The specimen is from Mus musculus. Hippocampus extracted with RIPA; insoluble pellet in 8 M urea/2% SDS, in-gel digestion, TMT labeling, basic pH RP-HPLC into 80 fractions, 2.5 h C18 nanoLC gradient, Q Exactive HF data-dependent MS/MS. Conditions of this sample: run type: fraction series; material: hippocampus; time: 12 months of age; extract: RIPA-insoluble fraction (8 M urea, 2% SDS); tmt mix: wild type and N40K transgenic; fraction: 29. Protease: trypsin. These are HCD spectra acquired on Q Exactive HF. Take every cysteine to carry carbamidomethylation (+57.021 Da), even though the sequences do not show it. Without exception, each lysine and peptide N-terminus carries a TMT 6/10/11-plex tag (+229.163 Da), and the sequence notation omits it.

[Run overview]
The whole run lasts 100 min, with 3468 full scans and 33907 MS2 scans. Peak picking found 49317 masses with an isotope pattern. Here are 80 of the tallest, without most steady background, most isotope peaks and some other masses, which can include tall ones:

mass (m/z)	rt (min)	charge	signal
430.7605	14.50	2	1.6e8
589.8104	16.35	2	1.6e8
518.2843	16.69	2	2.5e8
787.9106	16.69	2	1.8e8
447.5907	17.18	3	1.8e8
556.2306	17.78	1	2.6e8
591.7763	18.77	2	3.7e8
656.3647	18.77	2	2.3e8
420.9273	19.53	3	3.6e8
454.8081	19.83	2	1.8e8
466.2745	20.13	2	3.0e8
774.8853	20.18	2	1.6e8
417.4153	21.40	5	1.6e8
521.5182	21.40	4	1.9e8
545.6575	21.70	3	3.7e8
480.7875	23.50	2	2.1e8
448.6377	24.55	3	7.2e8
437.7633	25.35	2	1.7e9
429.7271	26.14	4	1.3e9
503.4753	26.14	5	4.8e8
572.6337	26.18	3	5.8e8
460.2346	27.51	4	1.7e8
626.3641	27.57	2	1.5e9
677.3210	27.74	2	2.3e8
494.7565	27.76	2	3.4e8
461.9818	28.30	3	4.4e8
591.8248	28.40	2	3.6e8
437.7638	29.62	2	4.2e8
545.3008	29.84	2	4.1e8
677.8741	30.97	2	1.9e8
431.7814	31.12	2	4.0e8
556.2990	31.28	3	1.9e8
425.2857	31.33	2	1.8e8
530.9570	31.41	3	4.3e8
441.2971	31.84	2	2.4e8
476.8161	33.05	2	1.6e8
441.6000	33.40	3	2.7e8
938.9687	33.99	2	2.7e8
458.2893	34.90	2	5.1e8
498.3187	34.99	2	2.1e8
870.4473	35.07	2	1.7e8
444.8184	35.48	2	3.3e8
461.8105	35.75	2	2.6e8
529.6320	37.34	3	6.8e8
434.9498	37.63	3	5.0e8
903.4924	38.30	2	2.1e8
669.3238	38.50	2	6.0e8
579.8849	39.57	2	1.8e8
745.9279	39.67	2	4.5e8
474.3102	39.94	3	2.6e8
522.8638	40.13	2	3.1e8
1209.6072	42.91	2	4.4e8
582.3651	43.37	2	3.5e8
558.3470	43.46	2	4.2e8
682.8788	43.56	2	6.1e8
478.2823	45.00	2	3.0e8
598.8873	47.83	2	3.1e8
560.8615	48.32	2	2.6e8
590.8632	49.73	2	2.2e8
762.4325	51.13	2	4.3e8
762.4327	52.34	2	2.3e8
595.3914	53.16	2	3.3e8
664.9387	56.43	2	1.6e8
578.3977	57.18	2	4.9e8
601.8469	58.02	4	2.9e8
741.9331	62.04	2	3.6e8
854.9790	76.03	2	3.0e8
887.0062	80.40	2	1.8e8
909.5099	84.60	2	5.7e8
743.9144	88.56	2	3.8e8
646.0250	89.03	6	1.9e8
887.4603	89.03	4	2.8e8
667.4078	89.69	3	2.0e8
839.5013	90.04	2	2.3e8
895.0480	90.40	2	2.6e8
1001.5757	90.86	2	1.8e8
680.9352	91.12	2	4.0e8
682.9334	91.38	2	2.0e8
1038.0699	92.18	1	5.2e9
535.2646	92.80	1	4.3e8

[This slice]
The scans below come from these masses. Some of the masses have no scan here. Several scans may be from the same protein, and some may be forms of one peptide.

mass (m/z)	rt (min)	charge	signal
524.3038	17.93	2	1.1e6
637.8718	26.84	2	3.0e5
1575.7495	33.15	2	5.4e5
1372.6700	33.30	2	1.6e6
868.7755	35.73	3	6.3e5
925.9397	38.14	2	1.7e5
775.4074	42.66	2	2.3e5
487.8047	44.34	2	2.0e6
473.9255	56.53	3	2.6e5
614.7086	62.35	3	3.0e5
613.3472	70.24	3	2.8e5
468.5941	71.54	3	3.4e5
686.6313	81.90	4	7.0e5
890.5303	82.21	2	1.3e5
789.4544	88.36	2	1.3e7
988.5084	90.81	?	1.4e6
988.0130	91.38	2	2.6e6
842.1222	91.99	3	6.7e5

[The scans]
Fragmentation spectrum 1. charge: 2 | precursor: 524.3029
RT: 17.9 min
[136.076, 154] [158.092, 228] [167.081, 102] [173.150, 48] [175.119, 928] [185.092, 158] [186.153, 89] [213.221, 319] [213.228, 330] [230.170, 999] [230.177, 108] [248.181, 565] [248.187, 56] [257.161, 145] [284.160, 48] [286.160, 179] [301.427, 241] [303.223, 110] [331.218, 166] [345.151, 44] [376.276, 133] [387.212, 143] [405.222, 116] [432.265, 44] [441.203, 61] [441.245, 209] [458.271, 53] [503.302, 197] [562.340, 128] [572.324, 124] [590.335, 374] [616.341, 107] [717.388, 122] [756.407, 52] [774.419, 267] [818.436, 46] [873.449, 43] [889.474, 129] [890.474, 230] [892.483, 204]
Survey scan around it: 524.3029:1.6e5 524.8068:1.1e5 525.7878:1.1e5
What it could be:
  TTASPSVR (prob. 99%)
Fragment assignments: 230.17 is cleaved tag; 175.12 is y1; 590.34 is b4; 774.42 is b6; 158.09 is y1-NH3; 441.25 is y4-NH3; 503.30 is b3; 331.22 is b1; 185.09 is internal SP; 257.16 is y2-NH3; 562.34 is a4; 572.32 is b4-H2O; 717.39 is y7; 303.22 is a1; 616.34 is y6; 167.08 is internal SP-H2O; 458.27 is y4; 756.41 is b6-H2O; 284.16 is internal PSV; 432.27 is b2

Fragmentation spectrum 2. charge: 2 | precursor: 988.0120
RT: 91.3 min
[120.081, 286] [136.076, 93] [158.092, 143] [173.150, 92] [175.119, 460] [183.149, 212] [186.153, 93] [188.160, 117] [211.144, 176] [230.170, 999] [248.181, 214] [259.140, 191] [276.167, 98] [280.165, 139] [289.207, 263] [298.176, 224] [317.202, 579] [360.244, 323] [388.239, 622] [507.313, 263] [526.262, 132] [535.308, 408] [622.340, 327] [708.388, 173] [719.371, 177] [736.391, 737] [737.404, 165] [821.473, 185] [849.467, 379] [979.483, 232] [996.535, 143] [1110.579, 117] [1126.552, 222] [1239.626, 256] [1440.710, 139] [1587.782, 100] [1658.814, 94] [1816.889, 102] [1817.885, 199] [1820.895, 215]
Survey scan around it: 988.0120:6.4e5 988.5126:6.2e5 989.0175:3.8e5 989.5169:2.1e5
What it could be:
  SAFSNLFGGEPLSYTR (prob. 99%)
Fragment assignments: 230.17 is cleaved tag; 388.24 is b2; 317.20 is b1; 175.12 is y1; 535.31 is b3; 849.47 is b6; 622.34 is b4; 360.24 is a2; 120.08 is immonium F; 289.21 is a1; 507.31 is a3; 1239.63 is b10; 979.48 is y9; 298.18 is internal PLS; 1126.55 is y10; 183.15 is internal PL-CO; 259.14 is y2-NH3; 821.47 is a6; 719.37 is y6-NH3; 211.14 is internal PL; 158.09 is y1-NH3; 996.54 is b7; 1440.71 is y13; 280.17 is internal PLS-H2O; 526.26 is y4; 1110.58 is b9; 1587.78 is y14; 276.17 is y2; 1658.81 is y15; 136.08 is immonium Y

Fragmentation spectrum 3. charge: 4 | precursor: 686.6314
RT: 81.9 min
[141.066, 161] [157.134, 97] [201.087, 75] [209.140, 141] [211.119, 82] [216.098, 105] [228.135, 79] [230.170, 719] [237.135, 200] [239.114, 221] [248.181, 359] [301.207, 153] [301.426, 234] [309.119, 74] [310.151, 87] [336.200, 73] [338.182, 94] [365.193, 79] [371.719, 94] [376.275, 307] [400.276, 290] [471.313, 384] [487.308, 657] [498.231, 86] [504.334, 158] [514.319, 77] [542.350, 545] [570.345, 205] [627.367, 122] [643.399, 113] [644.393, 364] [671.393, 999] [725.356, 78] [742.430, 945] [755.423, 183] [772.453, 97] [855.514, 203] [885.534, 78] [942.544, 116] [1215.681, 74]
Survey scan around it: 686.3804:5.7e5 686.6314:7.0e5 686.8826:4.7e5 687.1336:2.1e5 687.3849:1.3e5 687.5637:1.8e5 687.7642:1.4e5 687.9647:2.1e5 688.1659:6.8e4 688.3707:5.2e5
What it could be:
  AVAAEALSTATHVQSQLQGM[+15.9949]QK (prob. 90%)
Fragment assignments: 671.39 is b5; 742.43 is b6; 230.17 is cleaved tag; 487.31 is y2-NH3; 542.35 is b4; 471.31 is b3; 644.39 is y4-CH4SO; 376.28 is y1; 400.28 is b2; 239.11 is internal TH; 855.51 is b7; 237.14 is internal HV; 504.33 is y2; 301.21 is b1; 209.14 is internal HV-CO; 942.54 is b8; 643.40 is a5; 216.10 is internal QS; 772.45 is y5-CH4SO; 338.18 is internal THV; 310.15 is internal ATH; 211.12 is internal TH-CO; 228.14 is internal VQ; 365.19 is internal HVQ; 885.53 is y6-CH4SO; 201.09 is internal AE; 1215.68 is b11

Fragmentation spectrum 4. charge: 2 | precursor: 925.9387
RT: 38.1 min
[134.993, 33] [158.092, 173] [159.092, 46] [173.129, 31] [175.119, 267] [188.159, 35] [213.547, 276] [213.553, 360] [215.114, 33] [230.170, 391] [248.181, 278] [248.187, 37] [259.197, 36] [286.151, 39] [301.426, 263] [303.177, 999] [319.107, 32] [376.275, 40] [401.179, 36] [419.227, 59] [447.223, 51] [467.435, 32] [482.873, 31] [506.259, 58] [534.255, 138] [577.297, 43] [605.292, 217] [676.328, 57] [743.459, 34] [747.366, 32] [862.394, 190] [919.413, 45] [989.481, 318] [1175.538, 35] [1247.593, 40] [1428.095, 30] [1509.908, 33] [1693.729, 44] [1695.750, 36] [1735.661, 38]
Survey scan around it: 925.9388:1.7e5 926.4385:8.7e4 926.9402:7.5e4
What it could be:
  GCSAAADGSLQWDGAR (prob. 99%)
Fragment assignments: 303.18 is y3; 230.17 is cleaved tag; 989.48 is y9; 175.12 is y1; 605.29 is b4; 862.39 is b7; 158.09 is y1-NH3; 534.26 is b3; 419.23 is a2; 506.26 is a3; 676.33 is b5; 447.22 is b2; 159.09 is immonium W; 919.41 is b8; 577.30 is a4; 1247.59 is b11; 286.15 is y3-NH3; 401.18 is y4-NH3; 259.20 is a1; 1175.54 is y11; 319.11 is internal CSA; 747.37 is b6

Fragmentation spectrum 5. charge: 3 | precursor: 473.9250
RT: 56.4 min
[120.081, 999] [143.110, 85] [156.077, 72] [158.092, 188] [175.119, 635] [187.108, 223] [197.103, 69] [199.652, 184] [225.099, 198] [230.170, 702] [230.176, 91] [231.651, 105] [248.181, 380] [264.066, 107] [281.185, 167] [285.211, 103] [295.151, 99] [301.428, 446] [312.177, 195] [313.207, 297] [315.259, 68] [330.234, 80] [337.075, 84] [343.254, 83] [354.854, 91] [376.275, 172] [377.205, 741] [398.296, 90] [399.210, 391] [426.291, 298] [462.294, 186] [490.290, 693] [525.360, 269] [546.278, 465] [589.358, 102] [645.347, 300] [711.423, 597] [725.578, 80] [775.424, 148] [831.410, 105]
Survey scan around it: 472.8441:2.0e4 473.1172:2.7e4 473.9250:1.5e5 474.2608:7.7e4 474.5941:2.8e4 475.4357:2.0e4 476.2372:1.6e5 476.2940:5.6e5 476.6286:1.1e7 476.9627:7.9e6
What it could be:
  M[+15.9949]IVADVFSHR (prob. 99%)
Fragment assignments: 120.08 is immonium F; 377.21 is b1; 230.17 is cleaved tag; 490.29 is b2; 175.12 is y1; 711.42 is b5-CH4SO; 546.28 is y4; 399.21 is y3; 645.35 is y5; 426.29 is b2-CH4SO; 525.36 is b3-CH4SO; 225.10 is internal SH; 312.18 is y2; 158.09 is y1-NH3; 462.29 is a2; 775.42 is b5; 831.41 is y7; 589.36 is b3; 295.15 is y2-NH3; 197.10 is internal SH-CO

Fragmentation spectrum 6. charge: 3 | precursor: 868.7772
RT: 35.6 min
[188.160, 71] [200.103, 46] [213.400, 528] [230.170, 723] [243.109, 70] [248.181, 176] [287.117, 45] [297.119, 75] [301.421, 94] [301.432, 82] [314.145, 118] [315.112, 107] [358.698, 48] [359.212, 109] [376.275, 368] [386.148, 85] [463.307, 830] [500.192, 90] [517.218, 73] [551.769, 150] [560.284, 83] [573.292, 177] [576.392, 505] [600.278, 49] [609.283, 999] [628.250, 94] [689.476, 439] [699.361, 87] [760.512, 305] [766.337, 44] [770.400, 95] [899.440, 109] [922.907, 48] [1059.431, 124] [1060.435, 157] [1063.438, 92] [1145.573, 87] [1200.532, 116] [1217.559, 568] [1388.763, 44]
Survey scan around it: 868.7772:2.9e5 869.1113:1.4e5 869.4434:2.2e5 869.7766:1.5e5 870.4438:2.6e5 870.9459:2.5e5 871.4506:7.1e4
What it could be:
  ENSRAEGEDPGCANQALISK (prob. 99%)
Fragment assignments: 609.28 is b9 2+; 463.31 is y2; 230.17 is cleaved tag; 1217.56 is b9; 576.39 is y3; 689.48 is y4; 376.28 is y1; 760.51 is y5; 551.77 is b8 2+; 314.15 is internal ANQ; 1200.53 is b9-NH3; 359.21 is b1; 899.44 is b6-NH3; 315.11 is internal PGC; 770.40 is b5-NH3; 628.25 is internal PGCANQ; 500.19 is internal PGCAN; 699.36 is b4-NH3; 386.15 is internal PGCA; 560.28 is b3; 243.11 is internal NQ; 600.28 is b9-H2O 2+; 358.70 is b4 2+; 922.91 is b15 2+; 200.10 is internal QA; 766.34 is b12 2+

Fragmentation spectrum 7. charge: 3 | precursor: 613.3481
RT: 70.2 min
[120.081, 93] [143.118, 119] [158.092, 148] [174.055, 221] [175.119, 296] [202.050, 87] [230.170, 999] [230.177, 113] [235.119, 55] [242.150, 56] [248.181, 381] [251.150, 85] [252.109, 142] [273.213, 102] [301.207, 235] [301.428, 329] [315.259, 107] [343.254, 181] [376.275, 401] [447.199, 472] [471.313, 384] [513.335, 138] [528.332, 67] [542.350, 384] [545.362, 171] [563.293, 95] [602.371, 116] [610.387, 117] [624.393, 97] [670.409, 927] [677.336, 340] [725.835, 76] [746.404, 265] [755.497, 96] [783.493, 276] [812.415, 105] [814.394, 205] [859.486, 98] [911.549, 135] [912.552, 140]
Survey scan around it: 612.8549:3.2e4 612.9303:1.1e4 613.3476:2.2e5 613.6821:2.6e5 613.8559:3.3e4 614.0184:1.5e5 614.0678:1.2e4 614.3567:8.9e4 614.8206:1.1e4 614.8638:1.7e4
What it could be:
  LQAAGIQLHNVW[+31.9898]AR (prob. 85%)
Fragment assignments: 230.17 is cleaved tag; 670.41 is b5; 447.20 is y3-NH3; 471.31 is b2; 542.35 is b3; 677.34 is y5; 175.12 is y1; 783.49 is b6; 814.39 is y6; 343.25 is b1; 158.09 is y1-NH3; 252.11 is internal HN; 912.55 is b7 13C; 911.55 is b7; 315.26 is a1; 755.50 is a6; 563.29 is y4; 251.15 is internal LH; 242.15 is internal IQ

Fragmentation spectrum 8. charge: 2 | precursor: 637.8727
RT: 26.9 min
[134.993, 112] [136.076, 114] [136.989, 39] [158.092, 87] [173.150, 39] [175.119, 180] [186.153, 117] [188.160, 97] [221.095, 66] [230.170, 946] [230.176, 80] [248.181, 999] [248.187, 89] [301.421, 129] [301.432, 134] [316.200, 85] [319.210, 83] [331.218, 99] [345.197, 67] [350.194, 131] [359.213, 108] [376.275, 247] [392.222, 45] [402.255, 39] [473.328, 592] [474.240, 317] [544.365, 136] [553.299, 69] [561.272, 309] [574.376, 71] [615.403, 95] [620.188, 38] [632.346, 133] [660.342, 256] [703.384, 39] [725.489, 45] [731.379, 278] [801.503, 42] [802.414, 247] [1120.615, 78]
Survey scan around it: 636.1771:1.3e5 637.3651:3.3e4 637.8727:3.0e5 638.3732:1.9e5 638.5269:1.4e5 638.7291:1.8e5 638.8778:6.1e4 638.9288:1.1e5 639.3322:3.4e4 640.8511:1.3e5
What it could be:
  EDSVAAPK (prob. 99%)
Fragment assignments: 230.17 is cleaved tag; 473.33 is y2; 474.24 is b2; 561.27 is b3; 731.38 is b5; 660.34 is b4; 376.28 is y1; 802.41 is b6; 544.37 is y3; 632.35 is a4; 359.21 is b1; 331.22 is a1; 615.40 is y4; 801.50 is y6; 703.38 is a5

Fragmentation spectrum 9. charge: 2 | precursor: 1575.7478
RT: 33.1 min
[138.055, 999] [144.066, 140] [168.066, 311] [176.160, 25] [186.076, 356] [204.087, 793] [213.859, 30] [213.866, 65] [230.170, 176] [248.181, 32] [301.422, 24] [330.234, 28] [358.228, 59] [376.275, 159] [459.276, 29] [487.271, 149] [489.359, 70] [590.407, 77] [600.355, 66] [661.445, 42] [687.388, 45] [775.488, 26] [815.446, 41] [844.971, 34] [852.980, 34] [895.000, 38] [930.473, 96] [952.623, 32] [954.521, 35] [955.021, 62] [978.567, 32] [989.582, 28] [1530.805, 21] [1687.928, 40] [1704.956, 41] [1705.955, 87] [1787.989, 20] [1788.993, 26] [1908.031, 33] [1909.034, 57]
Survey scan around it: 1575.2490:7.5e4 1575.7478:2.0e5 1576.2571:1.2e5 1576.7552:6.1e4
What it could be:
  QELSQDNATLK carrying about 1445 Da of N-glycan of unsettled composition, taking the precursor as the M+1 isotope peak (prob. 90%)
Fragment assignments: 138.06 is HexNAc fragment oxonium; 204.09 is HexNAc oxonium; 186.08 is HexNAc-H2O oxonium; 168.07 is HexNAc-2H2O oxonium; 230.17 is cleaved tag; 376.28 is y1; 487.27 is b2; 144.07 is HexNAc fragment oxonium; 930.47 is b6; 590.41 is y3; 489.36 is y2; 600.36 is b3; 955.02 is Y1 2+ 13C; 358.23 is b1; 1909.03 is Y1 13C; 687.39 is b4; 661.45 is y4; 815.45 is b5; 1704.96 is Y0; 954.52 is Y1 2+; 852.98 is Y0 2+; 1908.03 is Y1; 459.28 is a2; 330.23 is a1; 775.49 is y5

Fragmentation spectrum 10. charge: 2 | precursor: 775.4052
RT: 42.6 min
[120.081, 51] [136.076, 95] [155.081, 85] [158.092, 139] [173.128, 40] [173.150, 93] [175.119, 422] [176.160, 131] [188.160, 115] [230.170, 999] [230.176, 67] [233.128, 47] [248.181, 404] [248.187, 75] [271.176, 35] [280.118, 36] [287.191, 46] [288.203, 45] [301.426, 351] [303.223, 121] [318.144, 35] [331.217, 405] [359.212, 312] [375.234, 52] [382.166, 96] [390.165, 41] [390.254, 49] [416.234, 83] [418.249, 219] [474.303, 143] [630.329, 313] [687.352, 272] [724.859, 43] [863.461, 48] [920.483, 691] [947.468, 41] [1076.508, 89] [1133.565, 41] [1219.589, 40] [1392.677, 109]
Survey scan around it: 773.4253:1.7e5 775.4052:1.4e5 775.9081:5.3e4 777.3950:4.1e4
What it could be:
  TSPDGPYQ[+0.9840]VSLR (prob. 99%)
Fragment assignments: 230.17 is cleaved tag; 920.48 is y8; 175.12 is y1; 331.22 is b1; 630.33 is b4; 687.35 is b5; 418.25 is b2; 474.30 is y4; 158.09 is y1-NH3; 303.22 is a1; 136.08 is immonium Y; 1076.51 is b8; 155.08 is internal GP; 375.23 is y3; 390.25 is a2; 863.46 is y7; 288.20 is y2; 947.47 is b7; 390.17 is internal PYQ[+0.9840]; 1219.59 is y11; 271.18 is y2-NH3; 318.14 is internal GPY

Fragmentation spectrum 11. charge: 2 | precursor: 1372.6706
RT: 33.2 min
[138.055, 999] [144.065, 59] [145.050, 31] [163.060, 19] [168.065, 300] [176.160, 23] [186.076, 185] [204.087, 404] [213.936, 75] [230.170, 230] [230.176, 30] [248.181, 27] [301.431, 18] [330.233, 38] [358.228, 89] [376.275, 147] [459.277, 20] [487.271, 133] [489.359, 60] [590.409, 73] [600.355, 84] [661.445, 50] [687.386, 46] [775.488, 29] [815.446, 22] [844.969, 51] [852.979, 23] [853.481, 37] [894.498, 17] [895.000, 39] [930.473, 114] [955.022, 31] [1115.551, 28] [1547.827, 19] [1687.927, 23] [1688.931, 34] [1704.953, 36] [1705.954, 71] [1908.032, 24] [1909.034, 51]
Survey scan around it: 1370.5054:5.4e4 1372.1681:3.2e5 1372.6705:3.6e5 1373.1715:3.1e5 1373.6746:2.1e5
What it could be:
  QELSQDNATLK plus an N-glycan near 1038 Da; its composition is open, taking the precursor as the M+1 isotope peak (prob. 90%)
Fragment assignments: 138.06 is HexNAc fragment oxonium; 204.09 is HexNAc oxonium; 168.07 is HexNAc-2H2O oxonium; 230.17 is cleaved tag; 186.08 is HexNAc-H2O oxonium; 376.28 is y1; 487.27 is b2; 930.47 is b6; 358.23 is b1; 600.36 is b3; 590.41 is y3; 1705.95 is Y0 13C; 489.36 is y2; 144.07 is HexNAc fragment oxonium; 1909.03 is Y1 13C; 661.45 is y4; 687.39 is b4; 330.23 is a1; 853.48 is Y0 2+ 13C; 1704.95 is Y0; 775.49 is y5; 1115.55 is b8; 1908.03 is Y1; 852.98 is Y0 2+; 815.45 is b5; 459.28 is a2

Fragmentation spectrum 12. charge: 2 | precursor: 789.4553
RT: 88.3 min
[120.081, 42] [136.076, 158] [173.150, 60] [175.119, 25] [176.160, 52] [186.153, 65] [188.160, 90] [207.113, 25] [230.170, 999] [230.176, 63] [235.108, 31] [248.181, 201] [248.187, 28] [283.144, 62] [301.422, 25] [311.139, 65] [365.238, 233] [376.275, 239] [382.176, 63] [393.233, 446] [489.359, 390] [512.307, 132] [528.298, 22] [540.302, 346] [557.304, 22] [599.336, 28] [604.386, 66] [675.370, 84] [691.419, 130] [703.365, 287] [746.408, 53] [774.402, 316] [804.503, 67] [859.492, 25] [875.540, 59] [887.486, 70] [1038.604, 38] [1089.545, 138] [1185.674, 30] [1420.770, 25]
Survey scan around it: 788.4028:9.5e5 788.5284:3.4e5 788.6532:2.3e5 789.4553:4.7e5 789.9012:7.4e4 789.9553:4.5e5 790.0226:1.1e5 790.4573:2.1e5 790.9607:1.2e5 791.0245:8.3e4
What it could be:
  YFYAISDIK (prob. 99%)
Fragment assignments: 230.17 is cleaved tag; 393.23 is b1; 489.36 is y2; 540.30 is b2; 774.40 is b4; 703.37 is b3; 376.28 is y1; 365.24 is a1; 136.08 is immonium Y; 1089.55 is b7; 512.31 is a2; 691.42 is y4; 675.37 is a3; 887.49 is b5; 804.50 is y5; 604.39 is y3; 311.14 is internal FY; 382.18 is internal FYA; 283.14 is internal FY-CO; 875.54 is y6; 746.41 is a4; 120.08 is immonium F; 1038.60 is y7; 235.11 is internal YA; 1185.67 is y8; 207.11 is internal YA-CO; 859.49 is a5

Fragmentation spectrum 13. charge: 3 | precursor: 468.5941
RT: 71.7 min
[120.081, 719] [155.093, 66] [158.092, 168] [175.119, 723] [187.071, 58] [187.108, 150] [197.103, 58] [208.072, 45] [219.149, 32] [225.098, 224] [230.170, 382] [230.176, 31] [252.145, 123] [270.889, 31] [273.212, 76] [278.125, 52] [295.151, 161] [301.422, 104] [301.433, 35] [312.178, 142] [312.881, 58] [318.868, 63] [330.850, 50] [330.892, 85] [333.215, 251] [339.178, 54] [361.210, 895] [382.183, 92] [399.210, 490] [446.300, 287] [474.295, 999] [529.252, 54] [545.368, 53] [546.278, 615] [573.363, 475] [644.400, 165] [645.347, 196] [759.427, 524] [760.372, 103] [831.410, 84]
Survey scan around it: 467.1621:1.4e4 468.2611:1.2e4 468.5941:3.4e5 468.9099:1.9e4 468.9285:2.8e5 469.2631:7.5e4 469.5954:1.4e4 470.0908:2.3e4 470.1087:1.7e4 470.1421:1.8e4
Against scan 5, the neutral mass is about 15.99 Da lighter. Shared peaks include scan 5's y1, y2, y3, y4, y5 and y7. Shifted by that mass: scan 5's b1 to 361.21, b2 to 474.30, b3 to 573.36, b5 to 759.43.
What it could be:
  MIVADVFSHR (prob. 99%)
Fragment assignments: 474.30 is b2; 361.21 is b1; 175.12 is y1; 120.08 is immonium F; 546.28 is y4; 759.43 is b5; 399.21 is y3; 573.36 is b3; 230.17 is cleaved tag; 446.30 is a2; 333.22 is a1; 225.10 is internal SH; 645.35 is y5; 158.09 is y1-NH3; 644.40 is b4; 295.15 is y2-NH3; 312.18 is y2; 760.37 is y6; 382.18 is y3-NH3; 831.41 is y7; 197.10 is internal SH-CO; 187.07 is internal AD; 529.25 is y4-NH3; 545.37 is a3

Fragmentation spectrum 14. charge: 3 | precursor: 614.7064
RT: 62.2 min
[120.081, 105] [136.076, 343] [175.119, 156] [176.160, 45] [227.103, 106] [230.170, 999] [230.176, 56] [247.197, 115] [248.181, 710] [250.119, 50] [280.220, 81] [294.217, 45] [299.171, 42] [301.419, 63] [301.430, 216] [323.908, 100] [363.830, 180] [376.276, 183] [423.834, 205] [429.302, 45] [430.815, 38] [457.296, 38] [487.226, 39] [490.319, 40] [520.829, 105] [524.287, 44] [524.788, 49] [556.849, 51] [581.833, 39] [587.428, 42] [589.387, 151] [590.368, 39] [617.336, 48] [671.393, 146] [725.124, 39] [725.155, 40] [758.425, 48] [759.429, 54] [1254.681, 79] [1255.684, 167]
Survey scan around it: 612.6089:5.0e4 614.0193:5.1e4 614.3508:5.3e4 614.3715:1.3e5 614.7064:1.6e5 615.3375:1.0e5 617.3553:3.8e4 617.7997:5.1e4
What it could be:
  KPELNALINNTR as its M+1 isotope (prob. 70%)
Fragment assignments: 230.17 is cleaved tag; 1255.68 is y11 13C; 175.12 is y1; 520.83 is b5 2+; 1254.68 is y11; 617.34 is y5; 294.22 is b1 2+; 587.43 is b1; 487.23 is y4-NH3

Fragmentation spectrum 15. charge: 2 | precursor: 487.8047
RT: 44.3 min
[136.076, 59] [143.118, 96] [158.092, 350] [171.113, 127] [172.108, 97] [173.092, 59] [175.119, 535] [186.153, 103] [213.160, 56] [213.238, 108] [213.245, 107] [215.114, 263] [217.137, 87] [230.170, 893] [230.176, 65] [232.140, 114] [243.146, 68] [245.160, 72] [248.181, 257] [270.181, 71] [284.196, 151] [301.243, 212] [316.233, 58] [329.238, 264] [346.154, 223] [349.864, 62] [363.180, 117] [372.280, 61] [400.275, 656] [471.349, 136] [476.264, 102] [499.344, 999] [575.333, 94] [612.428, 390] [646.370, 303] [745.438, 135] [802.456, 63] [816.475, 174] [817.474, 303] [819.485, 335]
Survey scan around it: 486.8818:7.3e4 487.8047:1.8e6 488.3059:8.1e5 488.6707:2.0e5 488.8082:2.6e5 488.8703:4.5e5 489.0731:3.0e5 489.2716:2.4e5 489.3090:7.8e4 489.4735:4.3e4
What it could be:
  VAVIMGR (prob. 99%)
Fragment assignments: 499.34 is b3; 230.17 is cleaved tag; 400.28 is b2; 175.12 is y1; 612.43 is b4; 158.09 is y1-NH3; 646.37 is y6; 329.24 is b1; 215.11 is y2-NH3; 346.15 is y3-NH3; 301.24 is a1; 284.20 is internal AVI; 471.35 is a3; 171.11 is internal AV; 363.18 is y3; 232.14 is y2; 476.26 is y4; 143.12 is internal AV-CO; 575.33 is y5; 372.28 is a2; 213.16 is internal VI

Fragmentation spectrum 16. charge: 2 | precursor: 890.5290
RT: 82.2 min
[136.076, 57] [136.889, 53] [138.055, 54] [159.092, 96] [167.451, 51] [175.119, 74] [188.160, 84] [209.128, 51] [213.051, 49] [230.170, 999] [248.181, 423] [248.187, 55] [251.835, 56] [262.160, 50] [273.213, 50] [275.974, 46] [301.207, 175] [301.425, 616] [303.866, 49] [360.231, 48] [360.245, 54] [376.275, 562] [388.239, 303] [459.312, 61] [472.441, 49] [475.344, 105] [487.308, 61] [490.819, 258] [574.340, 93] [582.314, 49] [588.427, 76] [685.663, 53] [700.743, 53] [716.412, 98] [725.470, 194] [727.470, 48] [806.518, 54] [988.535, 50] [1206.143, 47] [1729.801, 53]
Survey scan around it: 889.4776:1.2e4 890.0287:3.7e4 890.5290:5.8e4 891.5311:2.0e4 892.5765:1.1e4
What it could be:
  ASVSAATSTWLVK as its M+1 isotope (prob. 99%)
Fragment assignments: 230.17 is cleaved tag; 376.28 is y1; 388.24 is b2; 301.21 is b1; 475.34 is y2; 716.41 is b6; 159.09 is immonium W; 574.34 is b4; 588.43 is y3; 487.31 is b3; 459.31 is a3; 360.25 is a2; 273.21 is a1

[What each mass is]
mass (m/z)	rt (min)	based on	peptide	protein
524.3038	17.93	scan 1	TTASPSVR	Rabgap1
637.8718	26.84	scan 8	EDSVAAPK	Arhgap23
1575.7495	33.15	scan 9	QELSQDNATLK carrying about 1445 Da of N-glycan of unsettled composition, taking the precursor as the M+1 isotope peak	Lama5
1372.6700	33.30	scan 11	QELSQDNATLK with an N-glycan of about 1038 Da, composition not settled, taking the precursor as the M+1 isotope peak	Lama5
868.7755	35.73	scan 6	ENSRAEGEDPGCANQALISK	Arhgap23
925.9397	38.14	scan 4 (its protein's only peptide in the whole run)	GCSAAADGSLQWDGAR	Rusf1 (rests on one peptide)
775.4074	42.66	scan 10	TSPDGPYQ[+0.9840]VSLR	Lama5
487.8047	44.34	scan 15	VAVIMGR	Lama5
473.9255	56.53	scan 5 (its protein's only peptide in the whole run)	M[+15.9949]IVADVFSHR	Usp11 (rests on one peptide)
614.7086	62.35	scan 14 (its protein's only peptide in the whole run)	KPELNALINNTR as its M+1 isotope (uncertain)	Serac1, if the peptide is right (rests on one peptide)
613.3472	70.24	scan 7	LQAAGIQLHNVW[+31.9898]AR	Lama5
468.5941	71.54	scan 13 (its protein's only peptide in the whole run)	MIVADVFSHR	Usp11 (rests on one peptide)
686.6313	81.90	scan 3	AVAAEALSTATHVQSQLQGM[+15.9949]QK	Lama5
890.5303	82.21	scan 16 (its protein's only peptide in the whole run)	ASVSAATSTWLVK as its M+1 isotope	Rusf1 (rests on one peptide)
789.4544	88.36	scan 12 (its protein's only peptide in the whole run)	YFYAISDIK	Ntng1 (rests on one peptide)
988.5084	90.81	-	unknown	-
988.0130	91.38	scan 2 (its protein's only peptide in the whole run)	SAFSNLFGGEPLSYTR	Tfrc (rests on one peptide)
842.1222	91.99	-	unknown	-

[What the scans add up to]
- Scans 3, 7, 9, 10, 11 and 15: 5 peptides of Laminin subunit alpha-5 (Lama5, Q61001). These scans cover residues 2419-2429, 2592-2605, 2636-2657, 3170-3181 and 3605-3611 of its 3718 residues.
- Scans 4 and 16: 2 peptides of RUS family member 1 (Rusf1, Q91W34). These scans cover residues 23-38 and 124-136 of its 466 residues.
- Scans 6 and 8: 2 peptides of Rho GTPase-activating protein 23 (Arhgap23, Q69ZH9). These scans cover residues 801-820 and 873-880 of its 1483 residues.